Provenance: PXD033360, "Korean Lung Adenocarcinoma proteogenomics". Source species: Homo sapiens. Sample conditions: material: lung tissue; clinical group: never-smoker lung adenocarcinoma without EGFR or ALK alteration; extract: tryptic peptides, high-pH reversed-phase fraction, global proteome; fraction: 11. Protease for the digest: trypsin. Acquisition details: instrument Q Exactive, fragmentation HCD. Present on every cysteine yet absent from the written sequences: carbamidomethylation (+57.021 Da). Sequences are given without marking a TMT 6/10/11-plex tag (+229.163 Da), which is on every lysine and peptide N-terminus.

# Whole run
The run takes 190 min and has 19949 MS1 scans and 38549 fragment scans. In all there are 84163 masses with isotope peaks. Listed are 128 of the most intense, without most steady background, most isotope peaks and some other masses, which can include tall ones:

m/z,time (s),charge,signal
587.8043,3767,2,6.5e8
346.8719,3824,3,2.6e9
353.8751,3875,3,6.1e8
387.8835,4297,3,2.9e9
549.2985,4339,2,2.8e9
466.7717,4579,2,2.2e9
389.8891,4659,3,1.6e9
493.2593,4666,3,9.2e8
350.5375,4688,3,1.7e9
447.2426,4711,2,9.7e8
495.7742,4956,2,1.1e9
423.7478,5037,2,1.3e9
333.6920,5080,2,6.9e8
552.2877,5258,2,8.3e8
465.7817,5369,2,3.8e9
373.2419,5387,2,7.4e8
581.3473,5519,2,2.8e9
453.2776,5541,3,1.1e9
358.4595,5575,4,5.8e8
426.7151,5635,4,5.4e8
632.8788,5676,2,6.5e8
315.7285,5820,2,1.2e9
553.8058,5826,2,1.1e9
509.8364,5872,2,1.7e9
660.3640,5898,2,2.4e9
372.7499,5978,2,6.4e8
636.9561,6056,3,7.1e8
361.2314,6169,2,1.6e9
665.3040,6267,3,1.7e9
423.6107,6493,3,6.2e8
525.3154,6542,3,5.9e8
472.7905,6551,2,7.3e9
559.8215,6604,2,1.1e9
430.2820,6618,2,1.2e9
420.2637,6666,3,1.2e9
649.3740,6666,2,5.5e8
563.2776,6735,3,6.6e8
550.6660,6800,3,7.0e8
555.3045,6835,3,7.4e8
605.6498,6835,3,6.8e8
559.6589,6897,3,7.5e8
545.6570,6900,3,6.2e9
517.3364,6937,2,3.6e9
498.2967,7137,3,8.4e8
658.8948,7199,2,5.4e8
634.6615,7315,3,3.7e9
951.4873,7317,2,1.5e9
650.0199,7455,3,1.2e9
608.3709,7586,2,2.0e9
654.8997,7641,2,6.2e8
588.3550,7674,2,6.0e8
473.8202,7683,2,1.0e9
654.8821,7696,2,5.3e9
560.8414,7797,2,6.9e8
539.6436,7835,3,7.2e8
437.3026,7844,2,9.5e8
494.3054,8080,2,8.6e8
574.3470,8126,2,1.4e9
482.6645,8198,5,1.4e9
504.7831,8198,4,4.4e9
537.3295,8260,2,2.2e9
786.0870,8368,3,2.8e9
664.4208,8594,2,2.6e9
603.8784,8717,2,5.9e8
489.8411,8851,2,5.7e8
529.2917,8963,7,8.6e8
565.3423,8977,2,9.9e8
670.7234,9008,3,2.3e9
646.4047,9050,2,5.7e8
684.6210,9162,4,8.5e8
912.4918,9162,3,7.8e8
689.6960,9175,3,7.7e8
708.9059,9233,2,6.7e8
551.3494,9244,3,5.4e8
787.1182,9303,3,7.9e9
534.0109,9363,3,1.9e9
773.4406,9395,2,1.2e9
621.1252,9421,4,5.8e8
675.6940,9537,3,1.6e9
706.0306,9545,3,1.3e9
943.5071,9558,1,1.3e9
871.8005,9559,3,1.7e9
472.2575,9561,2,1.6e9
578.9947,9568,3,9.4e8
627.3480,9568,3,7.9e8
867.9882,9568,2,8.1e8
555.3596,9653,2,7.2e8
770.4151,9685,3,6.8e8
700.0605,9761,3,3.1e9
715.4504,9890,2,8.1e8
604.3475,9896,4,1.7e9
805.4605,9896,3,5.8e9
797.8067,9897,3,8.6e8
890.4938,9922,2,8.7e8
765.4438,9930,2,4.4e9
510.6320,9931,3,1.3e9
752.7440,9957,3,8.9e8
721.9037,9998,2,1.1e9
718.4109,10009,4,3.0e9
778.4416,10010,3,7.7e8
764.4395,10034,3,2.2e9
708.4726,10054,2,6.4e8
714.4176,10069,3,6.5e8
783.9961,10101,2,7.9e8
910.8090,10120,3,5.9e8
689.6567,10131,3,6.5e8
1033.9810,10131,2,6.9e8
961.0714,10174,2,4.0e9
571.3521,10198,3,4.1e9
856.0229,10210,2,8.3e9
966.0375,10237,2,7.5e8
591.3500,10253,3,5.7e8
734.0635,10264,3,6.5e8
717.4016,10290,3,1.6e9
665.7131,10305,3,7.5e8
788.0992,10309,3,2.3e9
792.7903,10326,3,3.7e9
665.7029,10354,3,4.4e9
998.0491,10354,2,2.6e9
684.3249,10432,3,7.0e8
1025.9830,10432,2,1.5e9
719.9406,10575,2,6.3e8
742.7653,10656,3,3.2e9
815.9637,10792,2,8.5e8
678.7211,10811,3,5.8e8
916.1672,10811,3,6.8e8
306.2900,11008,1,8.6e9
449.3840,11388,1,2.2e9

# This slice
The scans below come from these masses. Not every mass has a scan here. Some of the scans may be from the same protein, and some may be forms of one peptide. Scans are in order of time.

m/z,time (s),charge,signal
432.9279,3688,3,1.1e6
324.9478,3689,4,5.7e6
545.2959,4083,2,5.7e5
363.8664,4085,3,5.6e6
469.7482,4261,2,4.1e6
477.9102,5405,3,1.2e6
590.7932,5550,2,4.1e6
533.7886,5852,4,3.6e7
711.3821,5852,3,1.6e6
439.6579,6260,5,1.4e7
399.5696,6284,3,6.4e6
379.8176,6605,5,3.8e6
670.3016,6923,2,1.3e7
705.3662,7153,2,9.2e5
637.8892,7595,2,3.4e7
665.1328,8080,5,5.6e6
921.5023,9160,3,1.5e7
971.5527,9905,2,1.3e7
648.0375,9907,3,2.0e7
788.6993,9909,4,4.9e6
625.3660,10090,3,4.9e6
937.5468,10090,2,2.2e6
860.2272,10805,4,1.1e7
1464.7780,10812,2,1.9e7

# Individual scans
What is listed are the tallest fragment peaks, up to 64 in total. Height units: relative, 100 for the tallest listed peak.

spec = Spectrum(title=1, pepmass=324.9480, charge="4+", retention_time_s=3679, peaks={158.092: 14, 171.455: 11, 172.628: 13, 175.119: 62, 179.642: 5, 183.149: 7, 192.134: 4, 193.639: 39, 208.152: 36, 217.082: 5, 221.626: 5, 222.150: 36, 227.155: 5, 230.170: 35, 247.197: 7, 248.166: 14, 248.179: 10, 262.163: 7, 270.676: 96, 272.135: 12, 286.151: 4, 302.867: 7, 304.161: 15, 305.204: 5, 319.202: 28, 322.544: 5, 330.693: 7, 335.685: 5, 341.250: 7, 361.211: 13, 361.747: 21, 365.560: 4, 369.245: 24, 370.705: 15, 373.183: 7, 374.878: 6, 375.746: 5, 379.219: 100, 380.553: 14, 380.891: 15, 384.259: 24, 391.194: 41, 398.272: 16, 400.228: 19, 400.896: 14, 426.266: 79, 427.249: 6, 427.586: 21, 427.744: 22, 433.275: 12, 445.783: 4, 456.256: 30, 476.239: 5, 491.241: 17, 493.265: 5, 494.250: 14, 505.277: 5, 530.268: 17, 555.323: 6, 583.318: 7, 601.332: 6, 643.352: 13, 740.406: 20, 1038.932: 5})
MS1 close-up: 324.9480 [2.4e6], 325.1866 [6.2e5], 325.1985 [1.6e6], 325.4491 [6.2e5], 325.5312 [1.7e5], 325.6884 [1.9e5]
Call: RGPPLRSER
Probability correct: 99%
Source protein: Eukaryotic translation initiation factor 3 subunit A (EIF3A, Q14152)
Assigned peaks: 379.219 y6^2, 270.676 b3^2, 426.266 b2-NH3, 175.119 y1, 391.194 y3, 193.639 b1^2, 222.150 b2^2, 230.170 whole tag, 456.256 y8^2, 319.202 b4^2, 427.744 y7^2, 740.406 y6-NH3, 530.268 y4-NH3, 304.161 y2, 370.705 y6-NH3^2, 158.092 y1-NH3, 643.352 y5-NH3, 302.867 b6^3, 262.163 b3-NH3^2, 330.693 y5^2, 373.183 y3-H2O, 583.318 internal PLRSE, 217.082 internal SE, 375.746 b5^2, 286.151 y2-H2O

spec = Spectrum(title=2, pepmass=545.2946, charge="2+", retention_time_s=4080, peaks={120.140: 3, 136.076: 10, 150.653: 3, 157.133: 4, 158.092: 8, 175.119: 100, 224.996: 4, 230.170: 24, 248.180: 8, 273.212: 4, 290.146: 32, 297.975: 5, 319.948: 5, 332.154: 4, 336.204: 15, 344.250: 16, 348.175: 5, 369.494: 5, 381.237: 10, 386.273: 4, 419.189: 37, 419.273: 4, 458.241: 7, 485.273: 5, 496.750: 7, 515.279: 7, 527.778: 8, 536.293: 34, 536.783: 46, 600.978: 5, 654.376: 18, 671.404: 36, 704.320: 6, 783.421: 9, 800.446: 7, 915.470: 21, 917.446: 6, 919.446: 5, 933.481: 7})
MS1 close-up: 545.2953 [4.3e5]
Call: RGLDEDR
Probability correct: 85%
Other possibilities: another sequence or form, 15%
Source protein: Eukaryotic translation initiation factor 3 subunit A (EIF3A, Q14152)
Assigned peaks: 175.119 y1, 536.783 prec-NH3^2, 419.189 y3, 671.404 b4, 536.293 prec-H2O^2, 290.146 y2, 230.170 whole tag, 915.470 b6, 654.376 b4-NH3, 336.204 b4^2, 783.421 b5-NH3, 158.092 y1-NH3, 458.241 b6^2, 800.446 b5, 704.320 y6, 386.273 b1

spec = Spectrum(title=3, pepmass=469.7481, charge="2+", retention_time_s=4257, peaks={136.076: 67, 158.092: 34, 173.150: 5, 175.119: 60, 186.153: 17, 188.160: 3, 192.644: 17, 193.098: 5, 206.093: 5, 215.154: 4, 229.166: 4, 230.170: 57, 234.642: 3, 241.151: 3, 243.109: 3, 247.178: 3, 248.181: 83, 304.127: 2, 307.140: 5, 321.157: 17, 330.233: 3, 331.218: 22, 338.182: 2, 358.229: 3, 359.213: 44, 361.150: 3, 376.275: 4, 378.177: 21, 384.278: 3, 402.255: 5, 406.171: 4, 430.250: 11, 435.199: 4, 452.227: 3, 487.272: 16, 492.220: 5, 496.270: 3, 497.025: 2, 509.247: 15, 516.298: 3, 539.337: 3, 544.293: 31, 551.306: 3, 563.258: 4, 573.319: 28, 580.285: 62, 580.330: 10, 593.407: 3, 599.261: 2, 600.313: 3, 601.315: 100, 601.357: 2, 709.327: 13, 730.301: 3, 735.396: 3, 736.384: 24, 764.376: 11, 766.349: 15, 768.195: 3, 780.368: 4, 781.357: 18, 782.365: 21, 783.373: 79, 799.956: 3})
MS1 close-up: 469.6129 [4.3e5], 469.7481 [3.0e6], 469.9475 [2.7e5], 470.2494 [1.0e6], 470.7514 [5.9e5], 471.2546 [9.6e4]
Call: EAGGGYR
Probability correct: 99%
Source protein: Cell surface glycoprotein MUC18 (MCAM, P43121)
Assigned peaks: 601.315 b5, 136.076 imm. Y, 580.285 y6, 175.119 y1, 230.170 whole tag, 359.213 b1, 158.092 y1-NH3, 544.293 b4, 573.319 a5, 736.384 a6, 331.218 a1, 378.177 y3-NH3, 321.157 y2-NH3, 487.272 b3, 509.247 y5, 764.376 b6, 430.250 b2, 492.220 y5-NH3, 402.255 a2, 563.258 y6-NH3, 435.199 y4-NH3, 516.298 a4, 243.109 internal AGGG, 452.227 y4, 338.182 y2

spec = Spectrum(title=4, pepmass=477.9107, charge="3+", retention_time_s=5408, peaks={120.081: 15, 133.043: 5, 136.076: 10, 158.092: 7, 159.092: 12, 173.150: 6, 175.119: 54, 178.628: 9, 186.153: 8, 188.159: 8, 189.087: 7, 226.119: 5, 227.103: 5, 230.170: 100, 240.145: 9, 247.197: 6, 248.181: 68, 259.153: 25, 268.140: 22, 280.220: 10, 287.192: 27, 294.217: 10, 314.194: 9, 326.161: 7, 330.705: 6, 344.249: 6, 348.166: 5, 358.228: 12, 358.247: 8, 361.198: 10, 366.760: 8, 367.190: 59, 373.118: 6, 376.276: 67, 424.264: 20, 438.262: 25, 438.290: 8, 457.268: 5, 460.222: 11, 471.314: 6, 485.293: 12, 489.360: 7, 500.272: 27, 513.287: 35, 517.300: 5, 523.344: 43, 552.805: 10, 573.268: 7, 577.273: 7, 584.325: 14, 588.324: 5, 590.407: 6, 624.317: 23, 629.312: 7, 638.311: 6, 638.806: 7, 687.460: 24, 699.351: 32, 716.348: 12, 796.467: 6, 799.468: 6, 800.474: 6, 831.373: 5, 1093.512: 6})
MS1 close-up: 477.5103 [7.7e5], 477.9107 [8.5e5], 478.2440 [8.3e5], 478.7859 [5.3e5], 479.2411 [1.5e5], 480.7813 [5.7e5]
Call: GPEADSEWRR
Probability correct: 99%
Source protein: Eukaryotic translation initiation factor 3 subunit A (EIF3A, Q14152)
Assigned peaks: 230.170 whole tag, 367.190 y5^2, 175.119 y1, 513.287 b3, 699.351 b5, 287.192 b1, 500.272 y3-NH3, 259.153 y3^2, 584.325 b4, 485.293 a3, 159.092 imm. W, 716.348 y5-NH3, 460.222 y7^2, 314.194 y2-NH3, 573.268 y9^2, 158.092 y1-NH3, 629.312 b9^2, 831.373 y6-NH3, 517.300 y3

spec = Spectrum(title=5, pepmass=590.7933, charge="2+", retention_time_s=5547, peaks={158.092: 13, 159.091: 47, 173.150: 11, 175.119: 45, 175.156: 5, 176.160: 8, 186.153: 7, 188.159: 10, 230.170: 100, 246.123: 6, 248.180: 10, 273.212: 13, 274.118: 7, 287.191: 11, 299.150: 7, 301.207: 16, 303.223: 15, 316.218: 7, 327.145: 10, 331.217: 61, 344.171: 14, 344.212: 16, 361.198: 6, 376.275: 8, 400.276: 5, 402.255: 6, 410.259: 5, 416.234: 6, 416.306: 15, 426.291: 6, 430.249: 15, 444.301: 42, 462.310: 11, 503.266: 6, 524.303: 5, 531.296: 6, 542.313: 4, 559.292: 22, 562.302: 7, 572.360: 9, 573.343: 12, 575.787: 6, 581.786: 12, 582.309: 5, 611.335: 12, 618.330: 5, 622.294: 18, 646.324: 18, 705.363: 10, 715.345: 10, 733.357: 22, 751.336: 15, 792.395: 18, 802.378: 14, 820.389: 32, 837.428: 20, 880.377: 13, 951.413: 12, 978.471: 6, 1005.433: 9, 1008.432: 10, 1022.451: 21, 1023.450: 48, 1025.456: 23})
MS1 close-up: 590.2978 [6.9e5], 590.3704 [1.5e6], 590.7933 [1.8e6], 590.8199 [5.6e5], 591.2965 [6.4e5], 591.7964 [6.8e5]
Call: AEESSSWR
Probability correct: 99%
Source protein: Eukaryotic translation initiation factor 3 subunit A (EIF3A, Q14152)
Assigned peaks: 230.170 whole tag, 159.091 imm. W, 175.119 y1, 820.389 b6, 733.357 b5, 559.292 b3, 792.395 a6, 646.324 b4, 622.294 y5, 301.207 b1, 430.249 b2, 751.336 y6, 802.378 b6-H2O, 344.171 y2-NH3, 158.092 y1-NH3, 880.377 y7, 273.212 a1, 581.786 prec-H2O^2, 705.363 a5, 715.345 b5-H2O, 531.296 a3, 402.255 a2, 361.198 y2, 618.330 a4

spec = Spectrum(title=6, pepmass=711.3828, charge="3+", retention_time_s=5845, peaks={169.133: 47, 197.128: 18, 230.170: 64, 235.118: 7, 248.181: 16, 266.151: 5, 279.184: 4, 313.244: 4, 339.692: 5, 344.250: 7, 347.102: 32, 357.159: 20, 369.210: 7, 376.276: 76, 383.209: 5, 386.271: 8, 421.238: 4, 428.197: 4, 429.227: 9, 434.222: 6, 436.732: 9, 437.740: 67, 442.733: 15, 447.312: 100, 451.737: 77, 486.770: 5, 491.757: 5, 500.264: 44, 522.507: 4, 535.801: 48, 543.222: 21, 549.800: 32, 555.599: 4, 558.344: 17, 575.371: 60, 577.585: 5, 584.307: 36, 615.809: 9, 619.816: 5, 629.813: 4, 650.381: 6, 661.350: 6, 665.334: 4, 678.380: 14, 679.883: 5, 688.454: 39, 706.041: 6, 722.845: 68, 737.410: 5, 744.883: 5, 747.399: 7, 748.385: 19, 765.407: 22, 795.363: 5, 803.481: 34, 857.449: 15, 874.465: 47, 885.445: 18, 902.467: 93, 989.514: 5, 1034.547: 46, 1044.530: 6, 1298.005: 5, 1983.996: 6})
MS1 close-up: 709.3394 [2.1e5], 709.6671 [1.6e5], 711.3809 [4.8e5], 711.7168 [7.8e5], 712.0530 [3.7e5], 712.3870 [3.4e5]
Call: RYESHPVCADLQAK
Probability correct: 99%
Source protein: MICOS complex subunit MIC19 (CHCHD3, Q9NX63)
Assigned peaks: 447.312 y2, 902.467 b5, 451.737 b5^2, 376.276 y1, 722.845 b10^2, 230.170 whole tag, 575.371 y3, 169.133 internal PV-CO, 1034.547 y7, 500.264 b6^2, 688.454 y4, 803.481 y5, 549.800 b7^2, 347.102 internal CAD, 765.407 b4, 543.222 internal PVCAD, 357.159 internal PVC, 748.385 b4-NH3, 197.128 internal PV, 885.445 b5-NH3, 558.344 y3-NH3, 442.733 b5-H2O^2, 678.380 b3, 386.271 b1, 747.399 b4-H2O, 235.118 internal HP, 650.381 a3, 661.350 b3-NH3, 737.410 a4, 339.692 b3^2, 383.209 b4^2, 428.197 internal PVCA, 665.334 b9^2, 629.813 b8^2

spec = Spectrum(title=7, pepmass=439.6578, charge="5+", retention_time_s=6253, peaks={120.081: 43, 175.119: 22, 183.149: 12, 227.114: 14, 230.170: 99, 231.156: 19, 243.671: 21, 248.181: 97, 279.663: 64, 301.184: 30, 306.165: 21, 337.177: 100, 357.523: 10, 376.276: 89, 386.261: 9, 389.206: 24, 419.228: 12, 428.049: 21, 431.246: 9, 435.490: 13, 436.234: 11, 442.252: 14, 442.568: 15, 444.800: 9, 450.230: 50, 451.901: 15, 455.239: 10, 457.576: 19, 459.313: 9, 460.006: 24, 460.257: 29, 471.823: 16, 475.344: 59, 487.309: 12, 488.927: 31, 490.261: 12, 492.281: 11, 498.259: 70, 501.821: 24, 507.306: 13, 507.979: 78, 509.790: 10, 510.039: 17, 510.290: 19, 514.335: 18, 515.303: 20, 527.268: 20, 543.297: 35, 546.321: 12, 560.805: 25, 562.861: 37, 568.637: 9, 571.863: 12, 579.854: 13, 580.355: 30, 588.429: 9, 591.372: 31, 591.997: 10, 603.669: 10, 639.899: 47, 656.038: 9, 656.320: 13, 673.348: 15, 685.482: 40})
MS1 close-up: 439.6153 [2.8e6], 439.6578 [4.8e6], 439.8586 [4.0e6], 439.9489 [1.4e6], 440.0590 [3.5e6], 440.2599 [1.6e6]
Call: RGDDSRPGPWRPLVK
Probability correct: 99%
Source protein: Eukaryotic translation initiation factor 3 subunit A (EIF3A, Q14152)
Assigned peaks: 337.177 b4^2, 230.170 whole tag, 376.276 y1, 507.979 y11^3, 279.663 b3^2, 475.344 y2, 450.230 b6-NH3^2, 639.899 y9^2, 685.482 y4, 562.861 y7^2, 591.372 y8^2, 306.165 b6^3, 527.268 b8-NH3^2, 514.335 y6^2, 451.901 b10^3, 673.348 b4, 656.320 b4-NH3, 546.321 y12^3, 603.669 y14^3, 357.523 b8^3, 588.429 y3

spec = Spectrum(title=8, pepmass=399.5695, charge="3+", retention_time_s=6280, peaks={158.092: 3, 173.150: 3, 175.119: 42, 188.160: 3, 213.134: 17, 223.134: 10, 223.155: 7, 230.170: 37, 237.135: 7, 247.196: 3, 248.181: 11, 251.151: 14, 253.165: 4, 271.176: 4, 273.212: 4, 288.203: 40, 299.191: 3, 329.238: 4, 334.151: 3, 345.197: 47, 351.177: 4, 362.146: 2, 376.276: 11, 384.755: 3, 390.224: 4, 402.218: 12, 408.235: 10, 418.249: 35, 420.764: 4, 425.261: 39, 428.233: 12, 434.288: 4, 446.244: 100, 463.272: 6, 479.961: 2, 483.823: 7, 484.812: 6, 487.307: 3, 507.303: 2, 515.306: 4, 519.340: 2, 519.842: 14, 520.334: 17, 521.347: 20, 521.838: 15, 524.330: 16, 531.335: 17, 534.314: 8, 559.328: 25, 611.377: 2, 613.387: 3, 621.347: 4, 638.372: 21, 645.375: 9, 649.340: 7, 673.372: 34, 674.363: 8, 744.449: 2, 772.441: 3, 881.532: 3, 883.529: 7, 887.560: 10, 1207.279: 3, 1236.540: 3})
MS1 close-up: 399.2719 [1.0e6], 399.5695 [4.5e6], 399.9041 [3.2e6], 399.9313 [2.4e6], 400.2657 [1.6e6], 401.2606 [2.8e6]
Call: DTINVHLR
Probability correct: 99%
Source protein: Lysosomal alpha-glucosidase (GAA, P10253)
Assigned peaks: 446.244 b2, 345.197 b1, 175.119 y1, 288.203 y2, 425.261 y3, 230.170 whole tag, 418.249 a2, 673.372 b4, 559.328 b3, 638.372 y5, 531.335 a3, 213.134 y3^2, 524.330 y4, 251.151 internal HL, 428.233 b2-H2O, 408.235 y3-NH3, 645.375 a4, 223.155 internal HL-CO, 237.135 internal VH, 351.177 internal NVH, 621.347 y5-NH3, 271.176 y2-NH3, 158.092 y1-NH3, 772.441 b5, 507.303 y4-NH3, 744.449 a5

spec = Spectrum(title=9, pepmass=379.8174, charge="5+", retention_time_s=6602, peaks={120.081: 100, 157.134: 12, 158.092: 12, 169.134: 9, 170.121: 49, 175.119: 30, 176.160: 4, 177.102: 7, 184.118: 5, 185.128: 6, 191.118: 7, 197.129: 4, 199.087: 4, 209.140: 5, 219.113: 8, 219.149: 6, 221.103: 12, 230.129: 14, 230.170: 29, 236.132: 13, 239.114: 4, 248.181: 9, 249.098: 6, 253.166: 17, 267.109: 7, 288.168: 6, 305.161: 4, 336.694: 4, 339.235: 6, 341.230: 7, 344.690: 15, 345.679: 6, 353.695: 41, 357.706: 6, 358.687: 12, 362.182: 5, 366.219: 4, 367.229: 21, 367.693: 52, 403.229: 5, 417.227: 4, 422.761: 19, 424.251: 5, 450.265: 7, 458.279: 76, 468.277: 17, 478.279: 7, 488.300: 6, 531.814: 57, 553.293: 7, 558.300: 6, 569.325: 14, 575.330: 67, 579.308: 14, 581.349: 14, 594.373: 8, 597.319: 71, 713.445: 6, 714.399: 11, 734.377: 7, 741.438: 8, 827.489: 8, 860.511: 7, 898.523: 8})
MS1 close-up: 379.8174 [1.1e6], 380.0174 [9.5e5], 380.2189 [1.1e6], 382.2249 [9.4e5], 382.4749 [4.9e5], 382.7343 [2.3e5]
Call: HTEHVFALRPVGFR
Probability correct: 99%
Source protein: Integrin beta-5 (ITGB5, P18084)
Assigned peaks: 120.081 imm. F, 458.279 y8^2, 597.319 b3, 575.330 y5, 531.814 y9^2, 367.693 b4^2, 175.119 y1, 230.170 whole tag, 367.229 b1, 422.761 y7^2, 468.277 b2, 581.349 y10^2, 579.308 b3-H2O, 569.325 a3, 358.687 b4-H2O^2, 158.092 y1-NH3, 157.134 internal AL-CO, 714.399 y12^2, 169.134 internal PV-CO, 219.113 internal FA, 898.523 y8-NH3, 827.489 y7-NH3, 734.377 b4, 478.279 y4, 450.265 b2-H2O, 341.230 internal ALR, 191.118 internal FA-CO, 267.109 internal EH, 339.235 a1, 249.098 internal EH-H2O, 288.168 y5^2, 488.300 internal FALR, 185.128 internal AL, 558.300 y5-NH3, 357.706 y6-NH3^2, 362.182 y3-NH3, 184.118 b1^2, 417.227 b5^2, 197.129 internal PV, 239.114 internal EH-CO, 366.219 y6^2, 305.161 y2-NH3

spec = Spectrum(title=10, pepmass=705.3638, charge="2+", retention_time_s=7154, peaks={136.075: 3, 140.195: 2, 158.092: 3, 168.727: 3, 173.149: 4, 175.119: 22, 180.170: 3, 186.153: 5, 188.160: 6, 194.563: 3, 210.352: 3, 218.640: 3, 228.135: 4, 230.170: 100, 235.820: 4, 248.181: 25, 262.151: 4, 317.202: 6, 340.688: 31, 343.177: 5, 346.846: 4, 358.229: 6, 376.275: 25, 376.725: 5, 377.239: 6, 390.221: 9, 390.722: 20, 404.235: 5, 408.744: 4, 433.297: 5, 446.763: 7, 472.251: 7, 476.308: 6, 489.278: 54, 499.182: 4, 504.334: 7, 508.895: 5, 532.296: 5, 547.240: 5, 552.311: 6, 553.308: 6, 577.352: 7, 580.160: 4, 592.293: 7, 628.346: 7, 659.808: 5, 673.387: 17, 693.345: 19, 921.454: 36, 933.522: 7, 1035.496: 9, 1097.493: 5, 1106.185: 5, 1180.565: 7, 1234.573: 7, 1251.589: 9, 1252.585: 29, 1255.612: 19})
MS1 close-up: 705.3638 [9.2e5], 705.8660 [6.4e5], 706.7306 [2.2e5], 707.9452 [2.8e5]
Call: SSGMTLDNISR
Probability correct: 90%
Source protein: NADPH-dependent 3-demethoxyubiquinone 3-hydroxylase, mitochondrial (COQ7, Q99807)
Assigned peaks: 230.170 whole tag, 489.278 y4, 921.454 b7, 175.119 y1, 693.345 b5, 1035.496 b8, 472.251 y4-NH3, 592.293 b4, 317.202 b1, 404.235 b2, 262.151 y2, 158.092 y1-NH3

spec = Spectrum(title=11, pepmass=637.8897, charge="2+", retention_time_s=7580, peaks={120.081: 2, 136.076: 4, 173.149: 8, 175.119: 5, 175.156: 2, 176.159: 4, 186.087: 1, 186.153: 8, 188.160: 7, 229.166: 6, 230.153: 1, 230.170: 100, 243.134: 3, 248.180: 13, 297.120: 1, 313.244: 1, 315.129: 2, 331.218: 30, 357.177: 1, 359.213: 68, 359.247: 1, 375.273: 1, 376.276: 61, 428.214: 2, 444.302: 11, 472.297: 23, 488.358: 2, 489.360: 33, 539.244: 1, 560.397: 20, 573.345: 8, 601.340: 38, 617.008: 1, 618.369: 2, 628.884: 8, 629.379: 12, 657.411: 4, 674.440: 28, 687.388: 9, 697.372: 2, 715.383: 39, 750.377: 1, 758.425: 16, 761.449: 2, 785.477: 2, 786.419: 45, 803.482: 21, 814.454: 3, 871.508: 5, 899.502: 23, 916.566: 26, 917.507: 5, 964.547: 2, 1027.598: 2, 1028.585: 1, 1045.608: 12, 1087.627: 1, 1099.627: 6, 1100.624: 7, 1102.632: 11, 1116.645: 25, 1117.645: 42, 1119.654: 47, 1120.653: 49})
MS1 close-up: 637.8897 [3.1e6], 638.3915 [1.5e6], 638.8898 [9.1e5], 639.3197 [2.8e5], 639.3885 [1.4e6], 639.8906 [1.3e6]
Call: ELENALK
Probability correct: 99%
Source protein: Complement component C7 (C7, P10643) (or a close relative)
Assigned peaks: 230.170 whole tag, 359.213 b1, 376.276 y1, 786.419 b5, 715.383 b4, 601.340 b3, 489.360 y2, 331.218 a1, 674.440 y4, 916.566 y6, 899.502 b6, 472.297 b2, 803.482 y5, 560.397 y3, 758.425 a5, 629.379 prec-NH3^2, 444.302 a2, 687.388 a4, 628.884 prec-H2O^2, 573.345 a3, 871.508 a6, 657.411 y4-NH3, 243.134 internal LE, 785.477 y5-H2O, 315.129 internal ENA, 428.214 internal LENA, 697.372 b4-H2O, 357.177 internal LEN, 186.087 internal NA, 359.247 y1-NH3, 297.120 internal ENA-H2O

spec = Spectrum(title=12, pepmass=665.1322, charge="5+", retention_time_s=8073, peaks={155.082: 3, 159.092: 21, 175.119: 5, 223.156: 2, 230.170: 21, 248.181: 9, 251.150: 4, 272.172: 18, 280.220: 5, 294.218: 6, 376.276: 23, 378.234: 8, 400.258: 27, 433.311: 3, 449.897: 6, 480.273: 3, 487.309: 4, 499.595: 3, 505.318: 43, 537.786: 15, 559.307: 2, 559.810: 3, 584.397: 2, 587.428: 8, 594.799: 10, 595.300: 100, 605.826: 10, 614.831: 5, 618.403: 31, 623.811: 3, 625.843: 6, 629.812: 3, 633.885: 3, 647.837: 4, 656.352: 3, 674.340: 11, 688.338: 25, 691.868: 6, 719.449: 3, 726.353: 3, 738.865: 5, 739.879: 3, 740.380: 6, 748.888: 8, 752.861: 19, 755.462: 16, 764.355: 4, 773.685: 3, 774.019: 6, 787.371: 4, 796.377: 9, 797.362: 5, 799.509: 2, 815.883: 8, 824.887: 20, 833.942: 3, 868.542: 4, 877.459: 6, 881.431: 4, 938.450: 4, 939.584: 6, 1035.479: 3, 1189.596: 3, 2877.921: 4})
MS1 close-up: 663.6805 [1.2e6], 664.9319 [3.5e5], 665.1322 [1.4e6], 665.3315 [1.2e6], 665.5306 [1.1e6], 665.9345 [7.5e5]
Call: KPDCDDWESGLNAM(+15.99)ECALHLEK
Probability correct: 99%
Source protein: Ferritin heavy chain (FTH1, P02794)
Assigned peaks: 595.300 b6^2, 505.318 y2, 618.403 y3, 400.258 b3^2, 688.338 b7^2, 376.276 y1, 230.170 whole tag, 159.092 imm. W, 824.887 b10^2, 752.861 b8^2, 755.462 y4, 537.786 b5^2, 605.826 y8-H2O^2, 796.377 b9^2, 815.883 b10-H2O^2, 378.234 y4^2, 587.428 b1, 294.218 b1^2, 939.584 y6, 614.831 y8^2, 487.309 y2-H2O, 868.542 y5, 787.371 b9-H2O^2, 881.431 b11^2, 938.450 b12^2, 251.150 internal LH, 480.273 b4^2, 1189.596 b6, 223.156 internal LH-CO, 799.509 b3

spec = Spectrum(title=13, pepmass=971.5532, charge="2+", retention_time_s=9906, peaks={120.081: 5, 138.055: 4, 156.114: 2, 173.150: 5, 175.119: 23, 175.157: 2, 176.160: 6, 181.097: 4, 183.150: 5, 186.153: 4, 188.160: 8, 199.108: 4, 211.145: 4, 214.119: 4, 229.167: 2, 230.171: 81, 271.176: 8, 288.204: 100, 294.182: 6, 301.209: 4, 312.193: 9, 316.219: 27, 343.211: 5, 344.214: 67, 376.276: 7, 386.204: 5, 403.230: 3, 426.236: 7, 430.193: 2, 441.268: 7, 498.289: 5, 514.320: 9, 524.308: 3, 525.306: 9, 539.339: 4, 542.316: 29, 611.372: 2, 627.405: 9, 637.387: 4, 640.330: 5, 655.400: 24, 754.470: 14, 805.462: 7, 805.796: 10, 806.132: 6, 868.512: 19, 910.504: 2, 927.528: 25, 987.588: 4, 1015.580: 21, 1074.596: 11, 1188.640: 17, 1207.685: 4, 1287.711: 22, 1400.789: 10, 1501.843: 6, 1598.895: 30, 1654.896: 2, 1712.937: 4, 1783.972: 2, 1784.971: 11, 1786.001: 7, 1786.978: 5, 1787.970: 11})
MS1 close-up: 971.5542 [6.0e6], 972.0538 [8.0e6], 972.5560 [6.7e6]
Call: NPTIVNFPITNVDLR
Probability correct: 99%
Source protein: Ubiquitin carboxyl-terminal hydrolase 39 (USP39, Q53GS9)
Assigned peaks: 288.204 y2, 230.171 whole tag, 344.214 b1, 1598.895 y14, 542.316 b3, 316.219 a1, 927.528 y8, 655.400 b4, 175.119 y1, 1287.711 y11, 1015.580 b7, 868.512 b6, 1188.640 y10, 754.470 b5, 1074.596 y9, 1400.789 y12, 525.306 internal PTIVN, 514.320 a3, 627.405 a4, 312.193 internal PTI, 271.176 y2-NH3, 441.268 b2, 426.236 internal PITN, 294.182 internal PTI-H2O, 1501.843 y13, 183.150 internal PI-CO, 120.081 imm. F, 386.204 y3-NH3, 640.330 internal PITNVD, 637.387 b4-H2O, 199.108 internal PT, 211.145 internal PI, 987.588 a7, 214.119 internal VN, 181.097 internal PT-H2O, 524.308 b3-H2O, 403.230 y3, 910.504 y8-NH3, 430.193 internal TNVD, 1654.896 b13

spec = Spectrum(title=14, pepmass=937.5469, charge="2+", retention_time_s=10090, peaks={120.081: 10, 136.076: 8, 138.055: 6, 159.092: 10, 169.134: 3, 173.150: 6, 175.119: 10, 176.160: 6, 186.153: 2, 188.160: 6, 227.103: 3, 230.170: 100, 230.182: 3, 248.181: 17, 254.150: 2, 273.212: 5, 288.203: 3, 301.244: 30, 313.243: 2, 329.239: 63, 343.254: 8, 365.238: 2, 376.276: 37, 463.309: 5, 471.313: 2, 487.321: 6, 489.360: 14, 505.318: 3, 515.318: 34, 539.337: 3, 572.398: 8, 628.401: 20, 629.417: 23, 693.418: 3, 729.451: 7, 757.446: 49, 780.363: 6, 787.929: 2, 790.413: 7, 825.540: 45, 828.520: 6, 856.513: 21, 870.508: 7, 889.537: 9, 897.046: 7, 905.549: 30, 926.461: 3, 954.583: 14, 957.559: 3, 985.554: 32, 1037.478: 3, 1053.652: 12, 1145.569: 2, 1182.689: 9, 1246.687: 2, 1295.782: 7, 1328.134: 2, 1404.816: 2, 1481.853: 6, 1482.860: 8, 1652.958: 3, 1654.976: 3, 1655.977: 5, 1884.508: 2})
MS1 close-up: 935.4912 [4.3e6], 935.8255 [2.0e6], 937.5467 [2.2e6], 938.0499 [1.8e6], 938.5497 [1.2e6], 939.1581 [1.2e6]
Call: VWLEVEPVGM(+15.99)LK
Probability correct: 99%
Source protein: Cell surface glycoprotein MUC18 (MCAM, P43121)
Assigned peaks: 230.170 whole tag, 329.239 b1, 757.446 b4, 825.540 y6-CH4SO, 376.276 y1, 515.318 b2, 985.554 b6, 905.549 prec-CH4SO^2, 301.244 a1, 629.417 y4-CH4SO, 856.513 b5, 628.401 b3, 489.360 y2, 954.583 y7-CH4SO, 1053.652 y8-CH4SO, 159.092 imm. W, 889.537 y6, 1182.689 y9-CH4SO, 1482.860 y11-CH4SO 13C, 572.398 y3-CH4SO, 1295.782 y10-CH4SO, 729.451 a4, 487.321 a2, 1481.853 y11-CH4SO, 828.520 a5, 227.103 internal EP, 957.559 a6, 693.418 y4, 254.150 internal PVG, 1246.687 y9

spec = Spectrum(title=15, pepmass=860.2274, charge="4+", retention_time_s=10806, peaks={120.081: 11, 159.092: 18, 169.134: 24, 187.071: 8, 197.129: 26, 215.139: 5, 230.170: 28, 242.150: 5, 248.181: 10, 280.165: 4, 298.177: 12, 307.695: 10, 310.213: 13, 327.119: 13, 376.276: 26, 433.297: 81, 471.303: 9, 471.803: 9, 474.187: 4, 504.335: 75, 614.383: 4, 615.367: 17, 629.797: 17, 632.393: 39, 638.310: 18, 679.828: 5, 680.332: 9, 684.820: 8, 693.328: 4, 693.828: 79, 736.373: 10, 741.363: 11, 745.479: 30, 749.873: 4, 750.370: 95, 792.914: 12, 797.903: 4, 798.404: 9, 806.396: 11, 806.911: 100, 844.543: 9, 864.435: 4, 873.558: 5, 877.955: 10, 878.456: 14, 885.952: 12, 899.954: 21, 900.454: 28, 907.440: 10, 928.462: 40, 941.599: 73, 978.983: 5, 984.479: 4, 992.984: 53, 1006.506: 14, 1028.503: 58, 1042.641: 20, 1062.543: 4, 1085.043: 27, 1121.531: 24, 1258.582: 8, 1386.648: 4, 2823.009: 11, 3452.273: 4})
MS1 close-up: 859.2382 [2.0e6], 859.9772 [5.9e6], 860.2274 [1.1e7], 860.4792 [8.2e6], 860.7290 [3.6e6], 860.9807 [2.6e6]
Call: DSSTWTVDHQLLWGEALLITPVLQAGK selected as M+1
Probability correct: 99%
Source protein: Lysosomal alpha-glucosidase (GAA, P10253)
Assigned peaks: 806.911 b12^2, 750.370 b11^2, 433.297 y2, 693.828 b10^2, 504.335 y3, 941.599 y7, 1028.503 b16^2, 992.984 b15^2, 928.462 b14^2, 632.393 y4, 745.479 y5, 230.170 whole tag, 900.454 b13^2 13C, 1085.043 b17^2, 376.276 y1, 197.129 internal PV, 1121.531 b8, 169.134 internal PV-CO, 899.954 b13^2, 1042.641 y8, 159.092 imm. W, 629.797 b9^2, 615.367 y4-NH3, 1006.506 b7, 310.213 internal PVL, 298.177 internal TPV, 741.363 b11-H2O^2, 806.396 b5, 907.440 b6, 471.803 y7^2 13C, 471.303 y7^2, 844.543 y6, 798.404 b12-NH3^2, 187.071 internal GE, 1258.582 b9, 684.820 b10-H2O^2, 215.139 internal IT, 242.150 internal QL, 1386.648 b10, 614.383 y4-H2O, 984.479 b15-NH3^2, 797.903 b12-H2O^2, 280.165 internal TPV-H2O

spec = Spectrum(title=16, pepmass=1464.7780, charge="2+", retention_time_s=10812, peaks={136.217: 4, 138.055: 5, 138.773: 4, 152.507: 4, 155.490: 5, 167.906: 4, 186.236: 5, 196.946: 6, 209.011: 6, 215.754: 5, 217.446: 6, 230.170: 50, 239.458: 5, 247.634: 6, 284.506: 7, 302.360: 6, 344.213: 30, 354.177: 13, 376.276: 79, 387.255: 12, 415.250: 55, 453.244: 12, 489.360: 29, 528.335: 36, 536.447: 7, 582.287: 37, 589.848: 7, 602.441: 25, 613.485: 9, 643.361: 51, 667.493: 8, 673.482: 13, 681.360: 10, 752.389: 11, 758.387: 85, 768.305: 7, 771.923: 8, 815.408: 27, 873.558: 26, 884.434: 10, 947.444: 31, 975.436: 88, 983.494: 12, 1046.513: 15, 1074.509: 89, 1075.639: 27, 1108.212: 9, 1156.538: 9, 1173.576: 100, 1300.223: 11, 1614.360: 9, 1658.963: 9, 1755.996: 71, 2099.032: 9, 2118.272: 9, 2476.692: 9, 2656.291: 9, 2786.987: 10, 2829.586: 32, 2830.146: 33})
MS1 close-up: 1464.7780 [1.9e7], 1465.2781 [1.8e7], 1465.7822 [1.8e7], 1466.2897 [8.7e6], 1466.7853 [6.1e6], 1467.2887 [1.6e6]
Call: NAIDDGCVVPGAGAVEVAMAEALIK
Probability correct: 99%
Source protein: T-complex protein 1 subunit zeta (CCT6A, P40227)
Assigned peaks: 1173.576 b9, 1074.509 b8, 975.436 b7, 758.387 b5, 376.276 y1, 1755.996 y16, 415.250 b2, 643.361 b4, 230.170 whole tag, 528.335 b3, 947.444 a7, 344.213 b1, 489.360 y2, 815.408 b6, 1075.639 y8, 873.558 y6, 602.441 y3, 1046.513 a8, 354.177 internal PGAGA, 673.482 y4, 387.255 a2, 453.244 internal PGAGAV, 1156.538 b9-NH3

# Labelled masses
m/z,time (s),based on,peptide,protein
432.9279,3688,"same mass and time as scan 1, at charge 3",RGPPLRSER,EIF3A
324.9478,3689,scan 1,RGPPLRSER,EIF3A
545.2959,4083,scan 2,RGLDEDR,EIF3A
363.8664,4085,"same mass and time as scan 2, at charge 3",RGLDEDR,EIF3A
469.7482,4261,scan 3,EAGGGYR,MCAM
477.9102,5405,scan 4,GPEADSEWRR,EIF3A
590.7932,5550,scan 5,AEESSSWR,EIF3A
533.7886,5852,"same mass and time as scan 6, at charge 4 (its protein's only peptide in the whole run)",RYESHPVCADLQAK,CHCHD3 (rests on one peptide)
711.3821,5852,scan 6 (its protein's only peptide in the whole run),RYESHPVCADLQAK,CHCHD3 (rests on one peptide)
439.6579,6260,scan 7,RGDDSRPGPWRPLVK,EIF3A
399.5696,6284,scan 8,DTINVHLR,GAA
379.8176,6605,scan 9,HTEHVFALRPVGFR,ITGB5
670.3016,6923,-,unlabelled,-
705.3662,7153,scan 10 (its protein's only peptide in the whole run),SSGMTLDNISR,COQ7 (rests on one peptide)
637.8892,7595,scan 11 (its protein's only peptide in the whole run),ELENALK,C7 (or a close relative) (rests on one peptide)
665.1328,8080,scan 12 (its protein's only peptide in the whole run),KPDCDDWESGLNAM(+15.99)ECALHLEK,FTH1 (rests on one peptide)
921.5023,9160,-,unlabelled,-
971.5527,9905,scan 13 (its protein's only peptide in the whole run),NPTIVNFPITNVDLR,USP39 (rests on one peptide)
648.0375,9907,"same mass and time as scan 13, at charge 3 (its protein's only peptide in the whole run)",NPTIVNFPITNVDLR,USP39 (rests on one peptide)
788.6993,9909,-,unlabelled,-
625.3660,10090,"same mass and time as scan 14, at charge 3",VWLEVEPVGM(+15.99)LK,MCAM
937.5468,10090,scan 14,VWLEVEPVGM(+15.99)LK,MCAM
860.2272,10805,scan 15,DSSTWTVDHQLLWGEALLITPVLQAGK selected as M+1,GAA
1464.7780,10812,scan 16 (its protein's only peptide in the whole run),NAIDDGCVVPGAGAVEVAMAEALIK,CCT6A (rests on one peptide)

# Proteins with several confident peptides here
- Scans 1, 2, 4, 5 and 7: 5 peptides of Eukaryotic translation initiation factor 3 subunit A (EIF3A, Q14152). These scans cover residues 902-911, 1020-1026, 1160-1174, 1253-1260 and 1296-1304 of its 1382 residues.
- Scans 3 and 14: 2 peptides of Cell surface glycoprotein MUC18 (MCAM, P43121). These scans cover residues 252-263 and 400-406 of its 646 residues.
- Scans 8 and 15: 2 peptides of Lysosomal alpha-glucosidase (GAA, P10253). These scans cover residues 734-760 and 812-819 of its 952 residues.